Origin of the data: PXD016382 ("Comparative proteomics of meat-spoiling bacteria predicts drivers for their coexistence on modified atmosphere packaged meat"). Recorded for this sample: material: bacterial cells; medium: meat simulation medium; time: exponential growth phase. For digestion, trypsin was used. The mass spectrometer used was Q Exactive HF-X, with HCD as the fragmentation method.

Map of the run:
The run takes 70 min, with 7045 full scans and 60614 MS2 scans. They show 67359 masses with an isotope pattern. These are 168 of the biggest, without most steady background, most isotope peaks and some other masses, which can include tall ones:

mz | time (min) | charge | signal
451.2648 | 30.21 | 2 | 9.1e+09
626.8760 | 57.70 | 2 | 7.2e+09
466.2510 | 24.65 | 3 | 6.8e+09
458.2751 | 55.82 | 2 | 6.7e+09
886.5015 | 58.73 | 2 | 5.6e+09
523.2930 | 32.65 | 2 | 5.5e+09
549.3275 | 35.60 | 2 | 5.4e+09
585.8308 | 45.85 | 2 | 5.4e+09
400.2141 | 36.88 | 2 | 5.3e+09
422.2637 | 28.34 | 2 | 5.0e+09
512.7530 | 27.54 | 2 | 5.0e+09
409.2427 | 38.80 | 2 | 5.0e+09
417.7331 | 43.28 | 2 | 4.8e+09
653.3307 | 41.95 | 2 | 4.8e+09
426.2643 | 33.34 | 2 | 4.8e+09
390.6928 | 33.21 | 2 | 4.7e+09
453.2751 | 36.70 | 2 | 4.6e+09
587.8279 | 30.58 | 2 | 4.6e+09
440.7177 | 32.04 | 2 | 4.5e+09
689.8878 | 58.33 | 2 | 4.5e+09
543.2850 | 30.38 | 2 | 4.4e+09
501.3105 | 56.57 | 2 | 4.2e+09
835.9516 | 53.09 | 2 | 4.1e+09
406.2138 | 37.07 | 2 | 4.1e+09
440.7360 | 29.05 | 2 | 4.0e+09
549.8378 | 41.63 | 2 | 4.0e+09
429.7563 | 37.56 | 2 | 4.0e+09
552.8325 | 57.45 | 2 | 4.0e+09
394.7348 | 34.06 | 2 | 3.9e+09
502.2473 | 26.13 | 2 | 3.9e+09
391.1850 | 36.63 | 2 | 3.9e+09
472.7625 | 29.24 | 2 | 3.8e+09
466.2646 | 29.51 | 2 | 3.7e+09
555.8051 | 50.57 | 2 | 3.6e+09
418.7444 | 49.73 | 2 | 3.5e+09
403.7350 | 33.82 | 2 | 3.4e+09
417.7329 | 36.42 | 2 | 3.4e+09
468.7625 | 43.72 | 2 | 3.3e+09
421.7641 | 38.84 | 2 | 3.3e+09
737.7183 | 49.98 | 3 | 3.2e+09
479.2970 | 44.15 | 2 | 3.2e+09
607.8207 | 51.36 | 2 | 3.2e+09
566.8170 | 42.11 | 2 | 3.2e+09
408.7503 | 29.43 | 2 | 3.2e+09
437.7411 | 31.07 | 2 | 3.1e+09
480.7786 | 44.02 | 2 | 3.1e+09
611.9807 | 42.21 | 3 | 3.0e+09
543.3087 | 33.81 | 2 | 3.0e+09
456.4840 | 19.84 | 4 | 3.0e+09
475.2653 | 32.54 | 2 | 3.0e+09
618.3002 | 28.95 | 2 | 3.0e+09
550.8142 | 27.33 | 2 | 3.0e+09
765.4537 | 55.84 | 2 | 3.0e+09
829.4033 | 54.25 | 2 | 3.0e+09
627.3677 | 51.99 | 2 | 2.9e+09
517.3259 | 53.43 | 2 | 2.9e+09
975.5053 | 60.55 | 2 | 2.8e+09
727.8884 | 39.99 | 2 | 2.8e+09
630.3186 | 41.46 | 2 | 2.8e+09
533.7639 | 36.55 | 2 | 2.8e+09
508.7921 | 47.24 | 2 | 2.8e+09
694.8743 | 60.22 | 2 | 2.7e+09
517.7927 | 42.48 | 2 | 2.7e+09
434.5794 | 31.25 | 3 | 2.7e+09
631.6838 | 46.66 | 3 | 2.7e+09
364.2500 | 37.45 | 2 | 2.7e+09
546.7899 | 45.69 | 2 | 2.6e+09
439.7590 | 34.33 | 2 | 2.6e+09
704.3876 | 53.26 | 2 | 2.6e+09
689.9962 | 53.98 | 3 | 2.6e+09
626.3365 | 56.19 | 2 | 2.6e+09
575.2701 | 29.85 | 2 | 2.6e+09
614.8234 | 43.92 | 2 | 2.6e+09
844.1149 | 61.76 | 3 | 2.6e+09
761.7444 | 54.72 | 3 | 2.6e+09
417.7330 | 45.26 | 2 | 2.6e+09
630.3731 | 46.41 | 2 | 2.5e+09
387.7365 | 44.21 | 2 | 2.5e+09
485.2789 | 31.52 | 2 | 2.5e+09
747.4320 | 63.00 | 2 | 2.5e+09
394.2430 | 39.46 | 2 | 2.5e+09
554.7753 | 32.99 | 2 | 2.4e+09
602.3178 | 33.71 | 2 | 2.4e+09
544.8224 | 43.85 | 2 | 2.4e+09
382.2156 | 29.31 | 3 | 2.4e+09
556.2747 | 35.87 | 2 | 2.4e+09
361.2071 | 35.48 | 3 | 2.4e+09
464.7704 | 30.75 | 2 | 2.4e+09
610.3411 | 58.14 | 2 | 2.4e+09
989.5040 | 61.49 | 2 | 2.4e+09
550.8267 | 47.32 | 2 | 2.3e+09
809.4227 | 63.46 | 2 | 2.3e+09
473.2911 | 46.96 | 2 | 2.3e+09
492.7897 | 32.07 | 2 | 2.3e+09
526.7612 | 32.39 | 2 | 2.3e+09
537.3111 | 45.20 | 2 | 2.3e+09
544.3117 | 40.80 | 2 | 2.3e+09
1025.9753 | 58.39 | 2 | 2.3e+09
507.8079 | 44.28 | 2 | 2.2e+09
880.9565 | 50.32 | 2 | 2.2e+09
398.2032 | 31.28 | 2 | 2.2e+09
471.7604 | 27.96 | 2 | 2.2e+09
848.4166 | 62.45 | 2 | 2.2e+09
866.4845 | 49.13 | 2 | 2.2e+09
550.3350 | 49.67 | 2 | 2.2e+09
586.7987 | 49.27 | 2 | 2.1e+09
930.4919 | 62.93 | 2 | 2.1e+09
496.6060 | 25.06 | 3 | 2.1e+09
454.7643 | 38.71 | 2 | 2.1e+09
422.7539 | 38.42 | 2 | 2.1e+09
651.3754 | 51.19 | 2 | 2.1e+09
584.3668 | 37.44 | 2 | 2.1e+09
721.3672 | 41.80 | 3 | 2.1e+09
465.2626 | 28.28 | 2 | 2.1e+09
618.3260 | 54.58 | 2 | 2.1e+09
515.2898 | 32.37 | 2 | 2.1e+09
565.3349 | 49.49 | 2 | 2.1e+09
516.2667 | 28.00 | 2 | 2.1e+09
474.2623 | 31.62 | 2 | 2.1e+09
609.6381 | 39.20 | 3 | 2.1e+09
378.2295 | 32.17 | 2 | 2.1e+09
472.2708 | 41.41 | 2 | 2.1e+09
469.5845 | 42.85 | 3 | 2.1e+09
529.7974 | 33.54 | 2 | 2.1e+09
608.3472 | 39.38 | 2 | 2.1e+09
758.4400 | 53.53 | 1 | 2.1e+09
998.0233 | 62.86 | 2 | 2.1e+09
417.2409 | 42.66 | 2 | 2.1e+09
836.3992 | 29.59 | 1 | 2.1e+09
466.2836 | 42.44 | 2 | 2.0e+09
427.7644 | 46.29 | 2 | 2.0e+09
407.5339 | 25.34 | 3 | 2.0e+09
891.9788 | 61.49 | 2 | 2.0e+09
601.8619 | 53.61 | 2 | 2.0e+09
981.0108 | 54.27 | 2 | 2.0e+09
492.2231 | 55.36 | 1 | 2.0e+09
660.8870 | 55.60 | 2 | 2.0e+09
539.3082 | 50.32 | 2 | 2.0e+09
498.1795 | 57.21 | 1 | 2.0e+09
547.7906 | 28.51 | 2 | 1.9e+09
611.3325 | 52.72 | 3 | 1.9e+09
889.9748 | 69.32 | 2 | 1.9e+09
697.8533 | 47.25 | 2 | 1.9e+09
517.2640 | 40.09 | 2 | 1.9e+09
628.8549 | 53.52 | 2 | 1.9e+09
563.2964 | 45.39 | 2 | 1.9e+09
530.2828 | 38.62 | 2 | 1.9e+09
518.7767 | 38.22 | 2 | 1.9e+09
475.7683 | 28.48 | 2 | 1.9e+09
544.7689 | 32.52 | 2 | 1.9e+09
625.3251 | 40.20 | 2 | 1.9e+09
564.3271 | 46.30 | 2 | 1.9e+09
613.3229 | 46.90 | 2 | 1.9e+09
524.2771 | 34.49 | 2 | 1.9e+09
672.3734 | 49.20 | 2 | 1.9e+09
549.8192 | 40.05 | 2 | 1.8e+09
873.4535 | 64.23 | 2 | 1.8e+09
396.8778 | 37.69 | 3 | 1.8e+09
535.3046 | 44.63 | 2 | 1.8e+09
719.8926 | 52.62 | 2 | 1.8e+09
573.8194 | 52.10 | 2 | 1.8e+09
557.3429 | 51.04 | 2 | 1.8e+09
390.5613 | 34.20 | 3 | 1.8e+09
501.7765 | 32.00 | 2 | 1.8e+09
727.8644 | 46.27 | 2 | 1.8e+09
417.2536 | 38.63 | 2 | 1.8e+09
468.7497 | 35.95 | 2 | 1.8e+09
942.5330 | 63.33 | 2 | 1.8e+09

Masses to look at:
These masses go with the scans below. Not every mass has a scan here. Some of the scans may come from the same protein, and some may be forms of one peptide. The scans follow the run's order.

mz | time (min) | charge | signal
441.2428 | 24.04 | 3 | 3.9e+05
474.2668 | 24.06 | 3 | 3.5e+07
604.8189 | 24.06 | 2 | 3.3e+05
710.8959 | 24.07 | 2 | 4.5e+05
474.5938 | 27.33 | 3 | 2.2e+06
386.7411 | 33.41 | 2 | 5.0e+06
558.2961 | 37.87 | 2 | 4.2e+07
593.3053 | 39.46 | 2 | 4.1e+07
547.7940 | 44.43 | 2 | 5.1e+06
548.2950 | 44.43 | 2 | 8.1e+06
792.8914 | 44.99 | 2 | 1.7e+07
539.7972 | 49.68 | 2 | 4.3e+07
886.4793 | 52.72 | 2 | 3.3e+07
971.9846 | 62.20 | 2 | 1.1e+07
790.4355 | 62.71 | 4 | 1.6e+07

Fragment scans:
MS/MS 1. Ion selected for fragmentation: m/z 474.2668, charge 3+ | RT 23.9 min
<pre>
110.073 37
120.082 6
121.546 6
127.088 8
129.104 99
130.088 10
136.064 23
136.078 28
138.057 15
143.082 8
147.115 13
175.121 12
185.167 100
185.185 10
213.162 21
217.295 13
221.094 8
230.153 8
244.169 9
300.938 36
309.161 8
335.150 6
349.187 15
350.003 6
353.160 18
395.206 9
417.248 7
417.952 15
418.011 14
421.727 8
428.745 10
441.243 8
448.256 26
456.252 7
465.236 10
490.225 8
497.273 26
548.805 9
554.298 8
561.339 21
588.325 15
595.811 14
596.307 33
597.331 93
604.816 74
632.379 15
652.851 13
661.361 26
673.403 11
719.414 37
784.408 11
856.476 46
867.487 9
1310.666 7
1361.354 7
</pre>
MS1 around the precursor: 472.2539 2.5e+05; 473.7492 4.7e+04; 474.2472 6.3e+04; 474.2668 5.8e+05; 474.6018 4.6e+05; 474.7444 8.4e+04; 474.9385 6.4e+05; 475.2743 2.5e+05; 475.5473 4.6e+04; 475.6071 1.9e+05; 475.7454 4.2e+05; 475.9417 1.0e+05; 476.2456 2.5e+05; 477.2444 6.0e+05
Rank 1: VITNHHSAIVSSR - almost certain, 99%
Protein: 2-keto-3-deoxy-D-arabino-heptulosonate-7-phosphate synthase I beta (C122C_0598, A0ABM9V1F6)
Explained peaks: 175.12 [y1], 349.19 [y3], 448.26 [y4], 561.34 [y5], 632.38 [y6], 719.41 [y7], 856.48 [y8], 428.75 [y8^2+], 497.27 [y9^2+], 554.30 [y10^2+], 604.82 [y11^2+], 661.36 [y12^2+], 441.24 [y12^3+], 213.16 [b2], 395.21 [b7^2+], 595.81 [y11-18^2+], 596.31 [y11-17^2+], 652.85 [y12-17^2+], 421.73 [b8-18^2+], 185.17 [a2], 335.15 [internal TNH-18], 353.16 [internal TNH], 490.23 [internal TNHH], 110.07 [Imm-H]

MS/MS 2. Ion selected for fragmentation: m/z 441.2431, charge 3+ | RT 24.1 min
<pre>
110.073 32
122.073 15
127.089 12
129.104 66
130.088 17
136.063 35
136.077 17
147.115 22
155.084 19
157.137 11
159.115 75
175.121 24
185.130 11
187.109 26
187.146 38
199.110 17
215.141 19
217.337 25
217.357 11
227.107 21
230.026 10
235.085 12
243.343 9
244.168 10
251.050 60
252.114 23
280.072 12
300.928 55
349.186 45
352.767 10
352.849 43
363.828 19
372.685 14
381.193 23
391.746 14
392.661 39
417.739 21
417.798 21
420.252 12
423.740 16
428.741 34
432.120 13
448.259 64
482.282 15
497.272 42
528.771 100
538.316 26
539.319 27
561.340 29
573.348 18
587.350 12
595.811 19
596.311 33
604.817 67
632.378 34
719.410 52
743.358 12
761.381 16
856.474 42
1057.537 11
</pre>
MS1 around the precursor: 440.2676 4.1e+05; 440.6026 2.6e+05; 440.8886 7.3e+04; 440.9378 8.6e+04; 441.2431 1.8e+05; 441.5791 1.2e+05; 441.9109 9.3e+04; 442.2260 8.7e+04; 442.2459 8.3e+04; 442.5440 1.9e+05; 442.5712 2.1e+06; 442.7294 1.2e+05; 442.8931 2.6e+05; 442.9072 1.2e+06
Relative to scan 1, this peptide measures about 99.07 Da lighter. The two peak together, so the shorter may have broken off the longer in the ion source. Recurring here: that scan's y4, y5, y6, y7, y8, y8^2+, y9^2+ and y11^2+.
Rank 1: ITNHHSAIVSSR - almost certain, 99%
Protein: 2-keto-3-deoxy-D-arabino-heptulosonate-7-phosphate synthase I beta (C122C_0598, A0ABM9V1F6)
Explained peaks: 175.12 [y1], 349.19 [y3], 448.26 [y4], 561.34 [y5], 632.38 [y6], 719.41 [y7], 856.47 [y8], 428.74 [y8^2+], 497.27 [y9^2+], 604.82 [y11^2+], 215.14 [b2], 761.38 [b7], 381.19 [b7^2+], 595.81 [y11-18^2+], 596.31 [y11-17^2+], 743.36 [b7-18], 372.69 [b7-17^2+], 187.15 [a2], 110.07 [Imm-H]

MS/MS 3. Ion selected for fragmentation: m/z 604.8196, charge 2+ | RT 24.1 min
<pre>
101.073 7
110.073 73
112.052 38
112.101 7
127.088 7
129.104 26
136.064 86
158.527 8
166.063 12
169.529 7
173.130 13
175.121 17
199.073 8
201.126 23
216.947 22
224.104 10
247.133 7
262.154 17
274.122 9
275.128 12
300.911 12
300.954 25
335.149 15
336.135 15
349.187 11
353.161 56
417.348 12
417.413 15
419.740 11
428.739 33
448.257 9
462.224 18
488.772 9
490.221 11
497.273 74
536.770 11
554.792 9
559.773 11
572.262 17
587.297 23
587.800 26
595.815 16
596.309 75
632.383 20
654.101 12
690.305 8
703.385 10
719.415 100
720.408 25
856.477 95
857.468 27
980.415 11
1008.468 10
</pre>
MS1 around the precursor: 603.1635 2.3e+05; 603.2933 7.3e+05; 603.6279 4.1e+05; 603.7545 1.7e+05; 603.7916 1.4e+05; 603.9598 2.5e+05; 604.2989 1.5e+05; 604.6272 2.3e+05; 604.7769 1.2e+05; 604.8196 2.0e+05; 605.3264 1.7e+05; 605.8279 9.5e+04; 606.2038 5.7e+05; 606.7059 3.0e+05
Against scan 2, the neutral mass is about 113.08 Da lighter. The two peak together, so the shorter may have broken off the longer in the ion source. Recurring here: that scan's y1, y3, y4, y6, y7, y8, y8^2+ and y9^2+.
Rank 1: TNHHSAIVSSR - almost certain, 99%
Protein: 2-keto-3-deoxy-D-arabino-heptulosonate-7-phosphate synthase I beta (C122C_0598, A0ABM9V1F6)
Explained peaks: 175.12 [y1], 262.15 [y2], 349.19 [y3], 448.26 [y4], 632.38 [y6], 719.42 [y7], 856.48 [y8], 428.74 [y8^2+], 497.27 [y9^2+], 353.16 [b3], 490.22 [b4], 419.74 [y8-18^2+], 199.07 [b2-17], 335.15 [b3-18], 336.14 [b3-17], 462.22 [a4], 595.82 [prec-18^2+], 596.31 [prec-17^2+], 247.13 [internal HH-28], 275.13 [internal HH], 110.07 [Imm-H]

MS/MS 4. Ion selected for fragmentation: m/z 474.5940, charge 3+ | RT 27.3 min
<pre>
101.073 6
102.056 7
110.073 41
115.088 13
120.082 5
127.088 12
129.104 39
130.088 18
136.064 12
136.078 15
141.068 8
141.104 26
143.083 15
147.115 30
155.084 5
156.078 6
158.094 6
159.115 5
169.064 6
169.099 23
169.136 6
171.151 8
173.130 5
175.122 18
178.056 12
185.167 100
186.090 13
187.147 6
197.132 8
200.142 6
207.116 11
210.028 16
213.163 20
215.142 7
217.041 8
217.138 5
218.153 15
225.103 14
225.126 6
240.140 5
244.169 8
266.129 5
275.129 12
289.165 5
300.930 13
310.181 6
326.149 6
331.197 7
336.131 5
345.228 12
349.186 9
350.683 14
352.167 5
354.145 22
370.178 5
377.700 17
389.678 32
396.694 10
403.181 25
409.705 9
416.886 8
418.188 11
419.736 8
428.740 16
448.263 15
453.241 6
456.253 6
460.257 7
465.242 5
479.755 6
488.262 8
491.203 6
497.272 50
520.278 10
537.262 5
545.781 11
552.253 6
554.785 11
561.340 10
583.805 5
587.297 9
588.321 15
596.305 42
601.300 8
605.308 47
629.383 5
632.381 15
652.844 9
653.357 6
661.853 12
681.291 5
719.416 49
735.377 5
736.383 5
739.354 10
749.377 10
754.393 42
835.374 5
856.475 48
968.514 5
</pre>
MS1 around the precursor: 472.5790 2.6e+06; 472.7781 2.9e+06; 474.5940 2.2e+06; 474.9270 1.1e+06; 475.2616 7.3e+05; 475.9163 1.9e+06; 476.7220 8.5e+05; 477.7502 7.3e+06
Against scan 1, this peptide measures about 0.98 Da heavier. The peaks in common include scan 1's y3, y4, y5, y6, y7, y8, y8^2+ and y9^2+. Shifted by that mass, divided by the ion's charge: scan 1's y10^2+ to 554.79, y11^2+ to 605.31, y12^2+ to 661.85.
Rank 1: VITN(deam)HHSAIVSSR - almost certain, 99%
Protein: 2-keto-3-deoxy-D-arabino-heptulosonate-7-phosphate synthase I beta (C122C_0598, A0ABM9V1F6)
Explained peaks: 175.12 [y1], 349.19 [y3], 448.26 [y4], 561.34 [y5], 632.38 [y6], 719.42 [y7], 856.48 [y8], 428.74 [y8^2+], 497.27 [y9^2+], 554.79 [y10^2+], 605.31 [y11^2+], 661.85 [y12^2+], 213.16 [b2], 158.09 [y1-17], 419.74 [y8-18^2+], 488.26 [y9-18^2+], 545.78 [y10-18^2+], 596.31 [y11-18^2+], 652.84 [y12-18^2+], 185.17 [a2], 354.15 [internal TN(deam)H], 491.20 [internal TN(deam)HH], 110.07 [Imm-H]

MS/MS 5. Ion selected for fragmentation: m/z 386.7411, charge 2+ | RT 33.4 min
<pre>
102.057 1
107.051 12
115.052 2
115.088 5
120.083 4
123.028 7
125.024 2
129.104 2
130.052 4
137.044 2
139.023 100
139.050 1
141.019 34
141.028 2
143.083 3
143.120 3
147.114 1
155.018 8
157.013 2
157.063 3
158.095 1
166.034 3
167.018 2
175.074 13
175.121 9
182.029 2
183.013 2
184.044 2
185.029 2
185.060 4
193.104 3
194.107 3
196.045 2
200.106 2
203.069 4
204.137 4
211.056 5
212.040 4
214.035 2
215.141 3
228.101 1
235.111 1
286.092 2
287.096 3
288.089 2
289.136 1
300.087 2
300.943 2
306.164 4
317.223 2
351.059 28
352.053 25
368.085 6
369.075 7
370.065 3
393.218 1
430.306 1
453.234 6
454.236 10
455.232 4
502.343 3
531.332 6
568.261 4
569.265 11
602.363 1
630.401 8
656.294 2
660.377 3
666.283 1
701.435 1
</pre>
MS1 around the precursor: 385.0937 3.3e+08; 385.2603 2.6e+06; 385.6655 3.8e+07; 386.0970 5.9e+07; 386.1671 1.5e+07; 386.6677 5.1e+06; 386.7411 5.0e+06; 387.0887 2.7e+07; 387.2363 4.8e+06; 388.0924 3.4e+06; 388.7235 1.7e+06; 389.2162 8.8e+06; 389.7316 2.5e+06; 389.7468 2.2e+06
Rank 1: AAGATILR - highly likely, 90%
Protein: 2-keto-3-deoxy-D-arabino-heptulosonate-7-phosphate synthase I beta (C122C_0598, A0ABM9V1F6)
Explained peaks: 175.12 [y1], 502.34 [y4], 630.40 [y6], 701.44 [y7], 143.08 [b2], 200.11 [b3], 158.10 [y1-17], 115.09 [a2]

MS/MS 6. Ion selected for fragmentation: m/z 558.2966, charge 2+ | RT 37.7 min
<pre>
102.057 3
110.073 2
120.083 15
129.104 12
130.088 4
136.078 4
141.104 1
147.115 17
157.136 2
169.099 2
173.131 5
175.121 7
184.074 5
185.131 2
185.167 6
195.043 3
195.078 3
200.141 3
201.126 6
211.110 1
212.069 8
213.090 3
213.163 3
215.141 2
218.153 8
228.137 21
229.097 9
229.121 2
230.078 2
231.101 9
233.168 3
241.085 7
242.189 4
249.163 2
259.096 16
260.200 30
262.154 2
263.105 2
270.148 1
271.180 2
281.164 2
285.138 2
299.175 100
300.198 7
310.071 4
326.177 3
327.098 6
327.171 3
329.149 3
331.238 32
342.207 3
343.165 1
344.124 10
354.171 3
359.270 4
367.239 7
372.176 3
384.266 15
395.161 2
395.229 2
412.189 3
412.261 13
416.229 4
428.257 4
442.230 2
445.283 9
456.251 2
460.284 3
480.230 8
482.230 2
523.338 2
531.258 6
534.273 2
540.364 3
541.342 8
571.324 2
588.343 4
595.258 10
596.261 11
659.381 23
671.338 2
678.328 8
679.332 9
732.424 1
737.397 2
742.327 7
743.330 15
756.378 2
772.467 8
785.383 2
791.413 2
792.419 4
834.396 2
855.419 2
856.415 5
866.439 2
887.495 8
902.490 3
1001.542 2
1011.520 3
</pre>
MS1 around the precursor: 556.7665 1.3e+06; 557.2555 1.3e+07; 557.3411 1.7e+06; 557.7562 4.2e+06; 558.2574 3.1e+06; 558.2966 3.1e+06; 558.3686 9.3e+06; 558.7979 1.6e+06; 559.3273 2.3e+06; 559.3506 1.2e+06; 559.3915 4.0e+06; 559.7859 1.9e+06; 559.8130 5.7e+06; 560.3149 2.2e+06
Rank 1: NNDIAQEIAK - almost certain, 99%
Protein: 2-keto-3-deoxy-D-arabino-heptulosonate-7-phosphate synthase I beta (C122C_0598, A0ABM9V1F6)
Explained peaks: 147.12 [y1], 218.15 [y2], 331.24 [y3], 460.28 [y4], 588.34 [y5], 659.38 [y6], 772.47 [y7], 887.50 [y8], 1001.54 [y9], 229.10 [b2], 344.12 [b3], 129.10 [y1-18], 130.09 [y1-17], 200.14 [y2-18], 201.13 [y2-17], 212.07 [b2-17], 327.10 [b3-17], 329.15 [internal AQE], 343.17 [internal NDI], 102.06 [Imm-E]

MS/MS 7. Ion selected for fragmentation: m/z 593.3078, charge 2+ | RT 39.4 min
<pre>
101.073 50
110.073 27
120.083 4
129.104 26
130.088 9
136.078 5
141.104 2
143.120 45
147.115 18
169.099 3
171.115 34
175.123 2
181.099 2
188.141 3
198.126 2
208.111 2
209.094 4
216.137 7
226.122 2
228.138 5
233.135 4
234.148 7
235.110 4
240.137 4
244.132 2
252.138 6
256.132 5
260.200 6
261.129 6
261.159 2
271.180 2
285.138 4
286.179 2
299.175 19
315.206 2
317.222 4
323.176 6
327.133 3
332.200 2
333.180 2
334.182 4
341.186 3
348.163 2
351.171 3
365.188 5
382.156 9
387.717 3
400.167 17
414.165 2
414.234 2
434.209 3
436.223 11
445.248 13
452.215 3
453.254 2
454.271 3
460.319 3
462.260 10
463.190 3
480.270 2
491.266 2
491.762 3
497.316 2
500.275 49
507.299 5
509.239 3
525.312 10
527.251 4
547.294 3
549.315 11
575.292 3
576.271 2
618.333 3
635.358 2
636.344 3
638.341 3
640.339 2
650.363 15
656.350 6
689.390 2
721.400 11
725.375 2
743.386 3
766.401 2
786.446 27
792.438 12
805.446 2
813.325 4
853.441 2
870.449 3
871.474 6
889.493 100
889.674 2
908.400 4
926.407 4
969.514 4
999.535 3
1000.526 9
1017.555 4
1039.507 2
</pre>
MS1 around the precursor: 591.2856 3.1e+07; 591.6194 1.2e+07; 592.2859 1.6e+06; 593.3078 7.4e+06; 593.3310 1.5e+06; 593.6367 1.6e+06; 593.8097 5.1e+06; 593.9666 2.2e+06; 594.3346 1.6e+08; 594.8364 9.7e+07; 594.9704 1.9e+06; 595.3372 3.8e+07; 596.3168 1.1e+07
Rank 1: DFHPNDSIIK - almost certain, 99%
Protein: 2-keto-3-deoxy-D-arabino-heptulosonate-7-phosphate synthase I beta (C122C_0598, A0ABM9V1F6)
Explained peaks: 147.12 [y1], 260.20 [y2], 460.32 [y4], 689.39 [y6], 786.45 [y7], 462.26 [y8^2+], 400.17 [b3], 813.33 [b7], 926.41 [b8], 1039.51 [b9], 129.10 [y1-18], 130.09 [y1-17], 453.25 [y8-18^2+], 382.16 [b3-18], 908.40 [b8-18], 235.11 [a2], 110.07 [Imm-H], 120.08 [Imm-F]

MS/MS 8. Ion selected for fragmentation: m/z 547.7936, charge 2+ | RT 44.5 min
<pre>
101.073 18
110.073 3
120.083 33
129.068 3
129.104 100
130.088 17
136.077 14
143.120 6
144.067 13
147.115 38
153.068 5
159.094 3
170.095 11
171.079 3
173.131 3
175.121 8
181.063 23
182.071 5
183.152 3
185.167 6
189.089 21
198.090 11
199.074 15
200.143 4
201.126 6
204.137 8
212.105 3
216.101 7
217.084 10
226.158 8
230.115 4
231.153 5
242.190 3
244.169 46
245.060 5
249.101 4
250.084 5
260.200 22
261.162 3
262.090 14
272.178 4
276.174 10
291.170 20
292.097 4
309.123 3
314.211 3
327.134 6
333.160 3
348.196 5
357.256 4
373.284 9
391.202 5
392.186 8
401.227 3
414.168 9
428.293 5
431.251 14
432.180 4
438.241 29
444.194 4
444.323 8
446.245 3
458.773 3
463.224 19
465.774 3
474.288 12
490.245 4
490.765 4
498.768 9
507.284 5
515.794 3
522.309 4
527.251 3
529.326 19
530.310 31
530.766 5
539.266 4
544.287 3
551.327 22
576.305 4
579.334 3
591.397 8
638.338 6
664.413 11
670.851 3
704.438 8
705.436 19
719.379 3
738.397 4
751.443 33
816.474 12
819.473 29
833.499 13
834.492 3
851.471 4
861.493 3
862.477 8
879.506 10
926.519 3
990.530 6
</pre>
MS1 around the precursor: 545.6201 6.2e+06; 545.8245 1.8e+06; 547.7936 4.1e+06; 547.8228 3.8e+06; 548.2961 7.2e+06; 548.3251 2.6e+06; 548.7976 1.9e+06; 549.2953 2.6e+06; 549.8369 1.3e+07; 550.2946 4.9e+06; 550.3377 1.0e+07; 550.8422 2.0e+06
Rank 1: NM(ox)QNFALLK - almost certain, 99%
Protein: 2-keto-3-deoxy-D-arabino-heptulosonate-7-phosphate synthase I beta (C122C_0598, A0ABM9V1F6)
Explained peaks: 147.12 [y1], 260.20 [y2], 373.28 [y3], 444.32 [y4], 591.40 [y5], 705.44 [y6], 833.50 [y7], 262.09 [b2], 129.10 [y1-18], 130.09 [y1-17], 242.19 [y2-18], 816.47 [y7-17], 198.09 [b2-64], 245.06 [b2-17], 515.79 [prec-64^2+], 101.07 [Imm-Q], 120.08 [Imm-F]
Probable co-eluting peptide: FKDYIALPK, 2+, precursor 547.82. Ions: 244.17 [y2], 276.17 [b2], 357.26 [y3], 391.20 [b3], 428.29 [y4], 738.40 [b6], 819.47 [y7]

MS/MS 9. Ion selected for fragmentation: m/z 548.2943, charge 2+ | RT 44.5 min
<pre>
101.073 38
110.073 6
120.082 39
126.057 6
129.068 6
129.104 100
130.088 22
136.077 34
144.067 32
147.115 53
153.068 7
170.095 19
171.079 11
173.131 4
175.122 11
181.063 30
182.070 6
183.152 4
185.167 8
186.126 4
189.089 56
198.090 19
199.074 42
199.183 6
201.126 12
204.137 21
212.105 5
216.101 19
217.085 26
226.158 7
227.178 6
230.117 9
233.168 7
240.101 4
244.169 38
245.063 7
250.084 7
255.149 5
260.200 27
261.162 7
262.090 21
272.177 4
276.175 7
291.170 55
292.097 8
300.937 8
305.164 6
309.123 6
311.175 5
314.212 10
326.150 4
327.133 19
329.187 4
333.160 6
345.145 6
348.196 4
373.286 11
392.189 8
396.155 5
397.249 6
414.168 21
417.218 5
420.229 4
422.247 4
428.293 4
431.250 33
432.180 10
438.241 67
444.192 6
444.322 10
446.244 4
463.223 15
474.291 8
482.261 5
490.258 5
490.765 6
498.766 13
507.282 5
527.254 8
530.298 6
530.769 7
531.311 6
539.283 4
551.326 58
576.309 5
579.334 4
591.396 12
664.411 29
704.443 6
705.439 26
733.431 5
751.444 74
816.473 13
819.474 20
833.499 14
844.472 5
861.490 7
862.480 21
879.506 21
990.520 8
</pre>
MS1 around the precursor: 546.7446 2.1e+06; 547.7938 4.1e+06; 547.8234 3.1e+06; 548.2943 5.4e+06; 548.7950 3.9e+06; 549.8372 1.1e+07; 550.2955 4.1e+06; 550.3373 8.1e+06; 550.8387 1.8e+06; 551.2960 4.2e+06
Rank 1: NM(ox)QNFALLK via the M+1 peak - almost certain, 99%
Protein: 2-keto-3-deoxy-D-arabino-heptulosonate-7-phosphate synthase I beta (C122C_0598, A0ABM9V1F6)
Explained peaks: 147.12 [y1], 260.20 [y2], 373.29 [y3], 444.32 [y4], 591.40 [y5], 705.44 [y6], 833.50 [y7], 262.09 [b2], 129.10 [y1-18], 130.09 [y1-17], 816.47 [y7-17], 482.26 [y8-17^2+], 198.09 [b2-64], 245.06 [b2-17], 326.15 [b3-64], 539.28 [prec-17^2+], 101.07 [Imm-Q], 120.08 [Imm-F]

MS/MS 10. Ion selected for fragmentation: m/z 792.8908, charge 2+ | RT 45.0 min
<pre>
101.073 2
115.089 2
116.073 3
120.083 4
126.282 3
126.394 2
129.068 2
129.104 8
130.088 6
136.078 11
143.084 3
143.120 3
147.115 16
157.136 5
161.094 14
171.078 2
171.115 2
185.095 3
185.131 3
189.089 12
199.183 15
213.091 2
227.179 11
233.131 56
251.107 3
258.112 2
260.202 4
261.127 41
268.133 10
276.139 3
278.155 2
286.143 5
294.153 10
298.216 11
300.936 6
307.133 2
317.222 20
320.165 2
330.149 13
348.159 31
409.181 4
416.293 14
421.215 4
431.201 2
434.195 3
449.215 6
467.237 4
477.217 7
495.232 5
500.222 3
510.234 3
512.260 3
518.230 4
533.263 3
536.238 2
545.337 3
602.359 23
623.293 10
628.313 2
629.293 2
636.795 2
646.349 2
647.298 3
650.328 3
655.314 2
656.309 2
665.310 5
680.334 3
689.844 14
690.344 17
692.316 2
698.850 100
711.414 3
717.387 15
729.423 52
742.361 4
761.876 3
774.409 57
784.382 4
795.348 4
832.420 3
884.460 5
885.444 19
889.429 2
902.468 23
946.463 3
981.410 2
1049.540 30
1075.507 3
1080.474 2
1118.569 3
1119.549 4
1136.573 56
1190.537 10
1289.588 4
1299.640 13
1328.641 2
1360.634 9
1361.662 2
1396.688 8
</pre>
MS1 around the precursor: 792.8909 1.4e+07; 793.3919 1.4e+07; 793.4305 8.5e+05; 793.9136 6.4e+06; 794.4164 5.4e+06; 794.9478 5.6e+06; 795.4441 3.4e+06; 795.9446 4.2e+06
Rank 1: TSPYSFQGN(deam)GEVGLK - almost certain, 99%
Protein: 2-keto-3-deoxy-D-arabino-heptulosonate-7-phosphate synthase I beta (C122C_0598, A0ABM9V1F6)
Explained peaks: 147.12 [y1], 260.20 [y2], 317.22 [y3], 416.29 [y4], 545.34 [y5], 602.36 [y6], 717.39 [y7], 774.41 [y8], 902.47 [y9], 1049.54 [y10], 1136.57 [y11], 1299.64 [y12], 650.33 [y12^2+], 1396.69 [y13], 698.85 [y13^2+], 742.36 [y14^2+], 189.09 [b2], 286.14 [b3], 536.24 [b5], 129.10 [y1-18], 130.09 [y1-17], 884.46 [y9-18], 885.44 [y9-17], 1118.57 [y11-18], 1119.55 [y11-17], 689.84 [y13-18^2+], 171.08 [b2-18], 268.13 [b3-18], 431.20 [b4-18], 518.23 [b5-18], 161.09 [a2], 784.38 [prec-17^2+], 143.12 [internal GL-28], 171.12 [internal GL], 185.10 [internal SP], 233.13 [internal PY-28], 251.11 [internal YS], 261.13 [internal PY], 276.14 [internal FQ], 330.15 [internal SPY-18], 348.16 [internal SPY], 495.23 [internal PYSF], 623.29 [internal PYSFQ], 101.07 [Imm-Q], 120.08 [Imm-F], 136.08 [Imm-Y], 690.34 [y13-18^2+ M+1]

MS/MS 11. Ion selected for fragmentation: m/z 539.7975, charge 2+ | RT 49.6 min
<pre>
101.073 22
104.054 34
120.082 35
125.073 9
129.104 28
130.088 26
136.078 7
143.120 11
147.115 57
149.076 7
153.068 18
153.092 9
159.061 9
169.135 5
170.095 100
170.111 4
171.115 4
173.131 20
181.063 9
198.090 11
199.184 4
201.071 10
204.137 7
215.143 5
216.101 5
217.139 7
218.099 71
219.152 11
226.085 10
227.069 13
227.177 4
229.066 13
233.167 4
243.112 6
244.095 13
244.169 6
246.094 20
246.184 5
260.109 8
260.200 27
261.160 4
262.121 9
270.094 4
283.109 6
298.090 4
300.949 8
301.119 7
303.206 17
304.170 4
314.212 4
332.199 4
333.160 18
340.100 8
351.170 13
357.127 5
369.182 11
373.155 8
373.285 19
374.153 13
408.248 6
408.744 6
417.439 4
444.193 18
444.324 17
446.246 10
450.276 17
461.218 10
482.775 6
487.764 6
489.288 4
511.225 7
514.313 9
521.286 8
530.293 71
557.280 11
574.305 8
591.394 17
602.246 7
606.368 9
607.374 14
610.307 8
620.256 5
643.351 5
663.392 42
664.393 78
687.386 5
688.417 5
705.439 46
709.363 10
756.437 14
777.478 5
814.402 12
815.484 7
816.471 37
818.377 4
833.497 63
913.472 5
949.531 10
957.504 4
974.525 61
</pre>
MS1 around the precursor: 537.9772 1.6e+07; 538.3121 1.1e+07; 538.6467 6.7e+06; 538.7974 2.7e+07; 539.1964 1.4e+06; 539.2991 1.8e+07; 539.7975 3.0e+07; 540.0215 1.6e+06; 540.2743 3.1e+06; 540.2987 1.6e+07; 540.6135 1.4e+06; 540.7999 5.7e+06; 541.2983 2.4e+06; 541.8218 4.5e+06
Compared with scan 8, this peptide measures about 15.99 Da lighter. The peaks in common include that scan's y1, y2, y3, y4, y5, y6 and y7. Shifted by that mass: that scan's b2 to 246.09.
Rank 1: NMQNFALLK - almost certain, 99%
Protein: 2-keto-3-deoxy-D-arabino-heptulosonate-7-phosphate synthase I beta (C122C_0598, A0ABM9V1F6)
Explained peaks: 147.12 [y1], 260.20 [y2], 373.29 [y3], 444.32 [y4], 591.39 [y5], 705.44 [y6], 833.50 [y7], 482.78 [y8^2+], 246.09 [b2], 374.15 [b3], 129.10 [y1-18], 130.09 [y1-17], 688.42 [y6-17], 816.47 [y7-17], 408.74 [y7-17^2+], 229.07 [b2-17], 357.13 [b3-17], 218.10 [a2], 332.20 [internal FAL], 333.16 [internal NFA], 446.25 [internal NFAL], 461.22 [internal QNFA], 101.07 [Imm-Q], 104.05 [Imm-M], 120.08 [Imm-F]
Probable co-eluting peptide: QDGLGGVFGVK, 2+, precursor 538.80. Ions: 244.10 [b2], 246.18 [y2], 301.12 [b3], 303.21 [y3], 450.28 [y4], 606.37 [y6], 663.39 [y7]

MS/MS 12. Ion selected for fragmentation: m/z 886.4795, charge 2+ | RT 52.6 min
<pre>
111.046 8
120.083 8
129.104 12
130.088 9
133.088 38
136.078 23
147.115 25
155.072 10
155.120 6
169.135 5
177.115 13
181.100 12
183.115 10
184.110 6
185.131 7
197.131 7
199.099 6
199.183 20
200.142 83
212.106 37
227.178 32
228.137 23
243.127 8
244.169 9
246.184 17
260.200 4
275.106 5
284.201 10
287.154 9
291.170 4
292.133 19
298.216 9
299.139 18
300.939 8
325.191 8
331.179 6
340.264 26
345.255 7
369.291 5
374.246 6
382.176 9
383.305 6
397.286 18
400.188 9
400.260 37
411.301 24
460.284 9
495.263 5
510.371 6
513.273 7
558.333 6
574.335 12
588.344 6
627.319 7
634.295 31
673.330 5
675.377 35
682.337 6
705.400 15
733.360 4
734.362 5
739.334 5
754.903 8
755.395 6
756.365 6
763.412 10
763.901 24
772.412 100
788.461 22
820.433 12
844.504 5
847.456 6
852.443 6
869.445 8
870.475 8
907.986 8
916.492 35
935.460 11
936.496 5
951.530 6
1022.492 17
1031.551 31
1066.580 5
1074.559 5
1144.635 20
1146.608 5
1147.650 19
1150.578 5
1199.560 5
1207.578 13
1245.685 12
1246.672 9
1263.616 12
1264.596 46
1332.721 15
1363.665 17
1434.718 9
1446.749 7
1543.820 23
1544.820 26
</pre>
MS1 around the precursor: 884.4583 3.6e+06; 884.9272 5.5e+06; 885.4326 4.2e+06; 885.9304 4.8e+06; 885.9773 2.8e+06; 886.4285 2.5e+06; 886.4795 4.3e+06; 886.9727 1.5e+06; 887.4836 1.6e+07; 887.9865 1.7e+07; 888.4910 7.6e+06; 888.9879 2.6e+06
Rank 1: NLPNSTLNEISQDVVK via the M+1 peak - almost certain, 99%
Protein: 2-keto-3-deoxy-D-arabino-heptulosonate-7-phosphate synthase I beta (C122C_0598, A0ABM9V1F6)
Explained peaks: 147.12 [y1], 246.18 [y2], 345.26 [y3], 460.28 [y4], 588.34 [y5], 675.38 [y6], 788.46 [y7], 1031.55 [y9], 1144.64 [y10], 1245.69 [y11], 1332.72 [y12], 1543.82 [y14], 772.41 [y14^2+], 228.14 [b2], 325.19 [b3], 627.32 [b6], 129.10 [y1-18], 130.09 [y1-17], 763.41 [y14-18^2+], 763.90 [y14-17^2+], 200.14 [a2], 299.14 [internal PNS], 400.19 [internal PNST], 513.27 [internal PNSTL], 1544.82 [y14 M+1]

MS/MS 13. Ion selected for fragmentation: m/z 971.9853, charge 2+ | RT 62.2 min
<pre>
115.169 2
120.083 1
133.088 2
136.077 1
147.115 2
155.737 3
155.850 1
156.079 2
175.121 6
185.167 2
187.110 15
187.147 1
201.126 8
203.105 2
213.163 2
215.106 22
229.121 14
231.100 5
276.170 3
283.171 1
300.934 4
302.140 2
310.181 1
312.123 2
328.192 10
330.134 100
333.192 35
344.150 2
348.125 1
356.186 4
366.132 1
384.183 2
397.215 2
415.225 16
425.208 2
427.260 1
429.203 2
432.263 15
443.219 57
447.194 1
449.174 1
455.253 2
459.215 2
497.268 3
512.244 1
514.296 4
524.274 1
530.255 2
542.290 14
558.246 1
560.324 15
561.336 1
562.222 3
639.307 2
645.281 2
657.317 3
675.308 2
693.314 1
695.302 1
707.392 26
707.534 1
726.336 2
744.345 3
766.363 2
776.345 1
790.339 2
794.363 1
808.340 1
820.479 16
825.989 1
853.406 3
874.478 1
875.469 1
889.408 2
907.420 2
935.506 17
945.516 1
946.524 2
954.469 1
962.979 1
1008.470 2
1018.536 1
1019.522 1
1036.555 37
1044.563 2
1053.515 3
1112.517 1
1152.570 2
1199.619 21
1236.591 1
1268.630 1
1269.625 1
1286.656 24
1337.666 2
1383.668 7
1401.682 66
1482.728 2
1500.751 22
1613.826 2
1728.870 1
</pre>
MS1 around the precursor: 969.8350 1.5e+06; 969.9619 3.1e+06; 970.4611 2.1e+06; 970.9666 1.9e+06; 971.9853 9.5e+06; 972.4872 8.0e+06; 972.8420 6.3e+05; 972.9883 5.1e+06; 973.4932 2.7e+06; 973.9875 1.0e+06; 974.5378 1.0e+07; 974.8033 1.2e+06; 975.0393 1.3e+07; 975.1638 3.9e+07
Rank 1: DVDLVDSYTDIFQVGTR - almost certain, 99%
Protein: 2-keto-3-deoxy-D-arabino-heptulosonate-7-phosphate synthase I beta (C122C_0598, A0ABM9V1F6)
Explained peaks: 175.12 [y1], 276.17 [y2], 333.19 [y3], 432.26 [y4], 560.32 [y5], 707.39 [y6], 820.48 [y7], 935.51 [y8], 1036.56 [y9], 1199.62 [y10], 1286.66 [y11], 1401.68 [y12], 1500.75 [y13], 1613.83 [y14], 1728.87 [y15], 215.11 [b2], 330.13 [b3], 443.22 [b4], 542.29 [b5], 657.32 [b6], 744.35 [b7], 907.42 [b8], 1008.47 [b9], 1018.54 [y9-18], 1019.52 [y9-17], 1269.63 [y11-17], 1383.67 [y12-18], 312.12 [b3-18], 425.21 [b4-18], 524.27 [b5-18], 639.31 [b6-18], 726.34 [b7-18], 889.41 [b8-18], 187.11 [a2], 302.14 [a3], 415.23 [a4], 514.30 [a5], 962.98 [prec-18^2+], 185.17 [internal LV-28], 201.13 [internal DL-28], 213.16 [internal LV], 229.12 [internal DL], 328.19 [internal VDL], 348.13 [internal DSY-18], 366.13 [internal DSY], 427.26 [internal VDLV], 120.08 [Imm-F], 136.08 [Imm-Y]

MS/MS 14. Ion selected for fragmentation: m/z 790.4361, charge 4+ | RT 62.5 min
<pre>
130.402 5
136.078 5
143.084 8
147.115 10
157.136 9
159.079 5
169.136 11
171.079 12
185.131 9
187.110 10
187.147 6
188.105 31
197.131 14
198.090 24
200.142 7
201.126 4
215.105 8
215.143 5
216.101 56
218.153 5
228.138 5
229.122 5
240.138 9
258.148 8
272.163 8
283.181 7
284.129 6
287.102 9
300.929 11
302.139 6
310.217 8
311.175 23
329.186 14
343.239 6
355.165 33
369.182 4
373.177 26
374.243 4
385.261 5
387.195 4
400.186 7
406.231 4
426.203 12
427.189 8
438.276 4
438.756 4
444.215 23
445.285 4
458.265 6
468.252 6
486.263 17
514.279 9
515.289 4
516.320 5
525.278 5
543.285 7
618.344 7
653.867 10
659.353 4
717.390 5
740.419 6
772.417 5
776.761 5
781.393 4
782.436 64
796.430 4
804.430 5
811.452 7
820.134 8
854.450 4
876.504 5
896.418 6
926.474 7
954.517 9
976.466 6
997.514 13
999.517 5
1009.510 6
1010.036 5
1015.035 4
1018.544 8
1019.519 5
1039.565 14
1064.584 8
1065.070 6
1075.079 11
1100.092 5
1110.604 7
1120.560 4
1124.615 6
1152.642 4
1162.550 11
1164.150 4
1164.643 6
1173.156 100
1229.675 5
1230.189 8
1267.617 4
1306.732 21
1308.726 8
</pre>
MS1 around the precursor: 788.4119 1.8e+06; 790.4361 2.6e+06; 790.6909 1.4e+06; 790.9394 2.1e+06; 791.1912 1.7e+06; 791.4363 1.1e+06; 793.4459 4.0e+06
Rank 1: NTIDVSAIPVLQSLTHYPVIADASHAAGVAK - almost certain, 99%
Protein: 2-keto-3-deoxy-D-arabino-heptulosonate-7-phosphate synthase I beta (C122C_0598, A0ABM9V1F6)
Explained peaks: 147.12 [y1], 218.15 [y2], 374.24 [y4], 445.29 [y5], 516.32 [y6], 740.42 [y8], 811.45 [y9], 406.23 [y9^2+], 926.47 [y10], 997.51 [y11], 1110.60 [y12], 1306.73 [y14], 653.87 [y14^2+], 854.45 [y17^2+], 954.52 [y19^2+], 1018.54 [y20^2+], 1075.08 [y21^2+], 1124.62 [y22^2+], 1173.16 [y23^2+], 782.44 [y23^3+], 1229.68 [y24^2+], 820.13 [y24^3+], 1308.73 [y26^2+], 216.10 [b2], 329.19 [b3], 444.22 [b4], 543.29 [b5], 200.14 [y2-18], 201.13 [y2-17], 1010.04 [y20-17^2+], 1164.15 [y23-18^2+], 1164.64 [y23-17^2+], 198.09 [b2-18], 311.18 [b3-18], 426.20 [b4-18], 427.19 [b4-17], 525.28 [b5-18], 796.43 [b8-18], 188.11 [a2], 515.29 [a5], 143.08 [internal AA], 157.14 [internal AI-28], 159.08 [internal SA], 169.14 [internal PV-28], 185.13 [internal AI], 187.11 [internal VS], 187.15 [internal TI-28], 197.13 [internal PV], 215.11 [internal DV], 215.14 [internal TI], 228.14 [internal AGV], 229.12 [internal ID], 240.14 [internal VSA-18], 258.15 [internal VSA], 272.16 [internal SAI], 284.13 [internal DVS-18], 302.14 [internal DVS], 310.22 [internal IPV], 373.18 [internal DVSA], 438.28 [internal PVLQ], 136.08 [Imm-Y]

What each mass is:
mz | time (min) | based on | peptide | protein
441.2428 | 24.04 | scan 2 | ITNHHSAIVSSR | 2-keto-3-deoxy-D-arabino-heptulosonate-7-phosphate synthase I beta (A0ABM9V1F6)
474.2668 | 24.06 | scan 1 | VITNHHSAIVSSR | 2-keto-3-deoxy-D-arabino-heptulosonate-7-phosphate synthase I beta (A0ABM9V1F6)
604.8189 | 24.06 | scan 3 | TNHHSAIVSSR | 2-keto-3-deoxy-D-arabino-heptulosonate-7-phosphate synthase I beta (A0ABM9V1F6)
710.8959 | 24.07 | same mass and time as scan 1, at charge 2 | VITNHHSAIVSSR | 2-keto-3-deoxy-D-arabino-heptulosonate-7-phosphate synthase I beta (A0ABM9V1F6)
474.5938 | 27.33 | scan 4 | VITN(deam)HHSAIVSSR | 2-keto-3-deoxy-D-arabino-heptulosonate-7-phosphate synthase I beta (A0ABM9V1F6)
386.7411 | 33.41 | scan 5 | AAGATILR | 2-keto-3-deoxy-D-arabino-heptulosonate-7-phosphate synthase I beta (A0ABM9V1F6)
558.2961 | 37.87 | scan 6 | NNDIAQEIAK | 2-keto-3-deoxy-D-arabino-heptulosonate-7-phosphate synthase I beta (A0ABM9V1F6)
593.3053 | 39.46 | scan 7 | DFHPNDSIIK | 2-keto-3-deoxy-D-arabino-heptulosonate-7-phosphate synthase I beta (A0ABM9V1F6)
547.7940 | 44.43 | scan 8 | NM(ox)QNFALLK | 2-keto-3-deoxy-D-arabino-heptulosonate-7-phosphate synthase I beta (A0ABM9V1F6)
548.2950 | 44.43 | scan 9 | NM(ox)QNFALLK via the M+1 peak | 2-keto-3-deoxy-D-arabino-heptulosonate-7-phosphate synthase I beta (A0ABM9V1F6)
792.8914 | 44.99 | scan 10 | TSPYSFQGN(deam)GEVGLK | 2-keto-3-deoxy-D-arabino-heptulosonate-7-phosphate synthase I beta (A0ABM9V1F6)
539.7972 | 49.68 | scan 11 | NMQNFALLK | 2-keto-3-deoxy-D-arabino-heptulosonate-7-phosphate synthase I beta (A0ABM9V1F6)
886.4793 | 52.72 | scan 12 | NLPNSTLNEISQDVVK via the M+1 peak | 2-keto-3-deoxy-D-arabino-heptulosonate-7-phosphate synthase I beta (A0ABM9V1F6)
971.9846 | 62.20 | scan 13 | DVDLVDSYTDIFQVGTR | 2-keto-3-deoxy-D-arabino-heptulosonate-7-phosphate synthase I beta (A0ABM9V1F6)
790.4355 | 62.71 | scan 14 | NTIDVSAIPVLQSLTHYPVIADASHAAGVAK | 2-keto-3-deoxy-D-arabino-heptulosonate-7-phosphate synthase I beta (A0ABM9V1F6)

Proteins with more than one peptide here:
- Scans 1, 2, 3, 4, 5, 6, 7, 8, 9, 10, 11, 12, 13 and 14: 11 peptides of 2-keto-3-deoxy-D-arabino-heptulosonate-7-phosphate synthase I beta (C122C_0598, A0ABM9V1F6). These scans cover residues 7-16, 41-79, 114-121, 129-143, 165-190 and 244-274 of its 336 residues.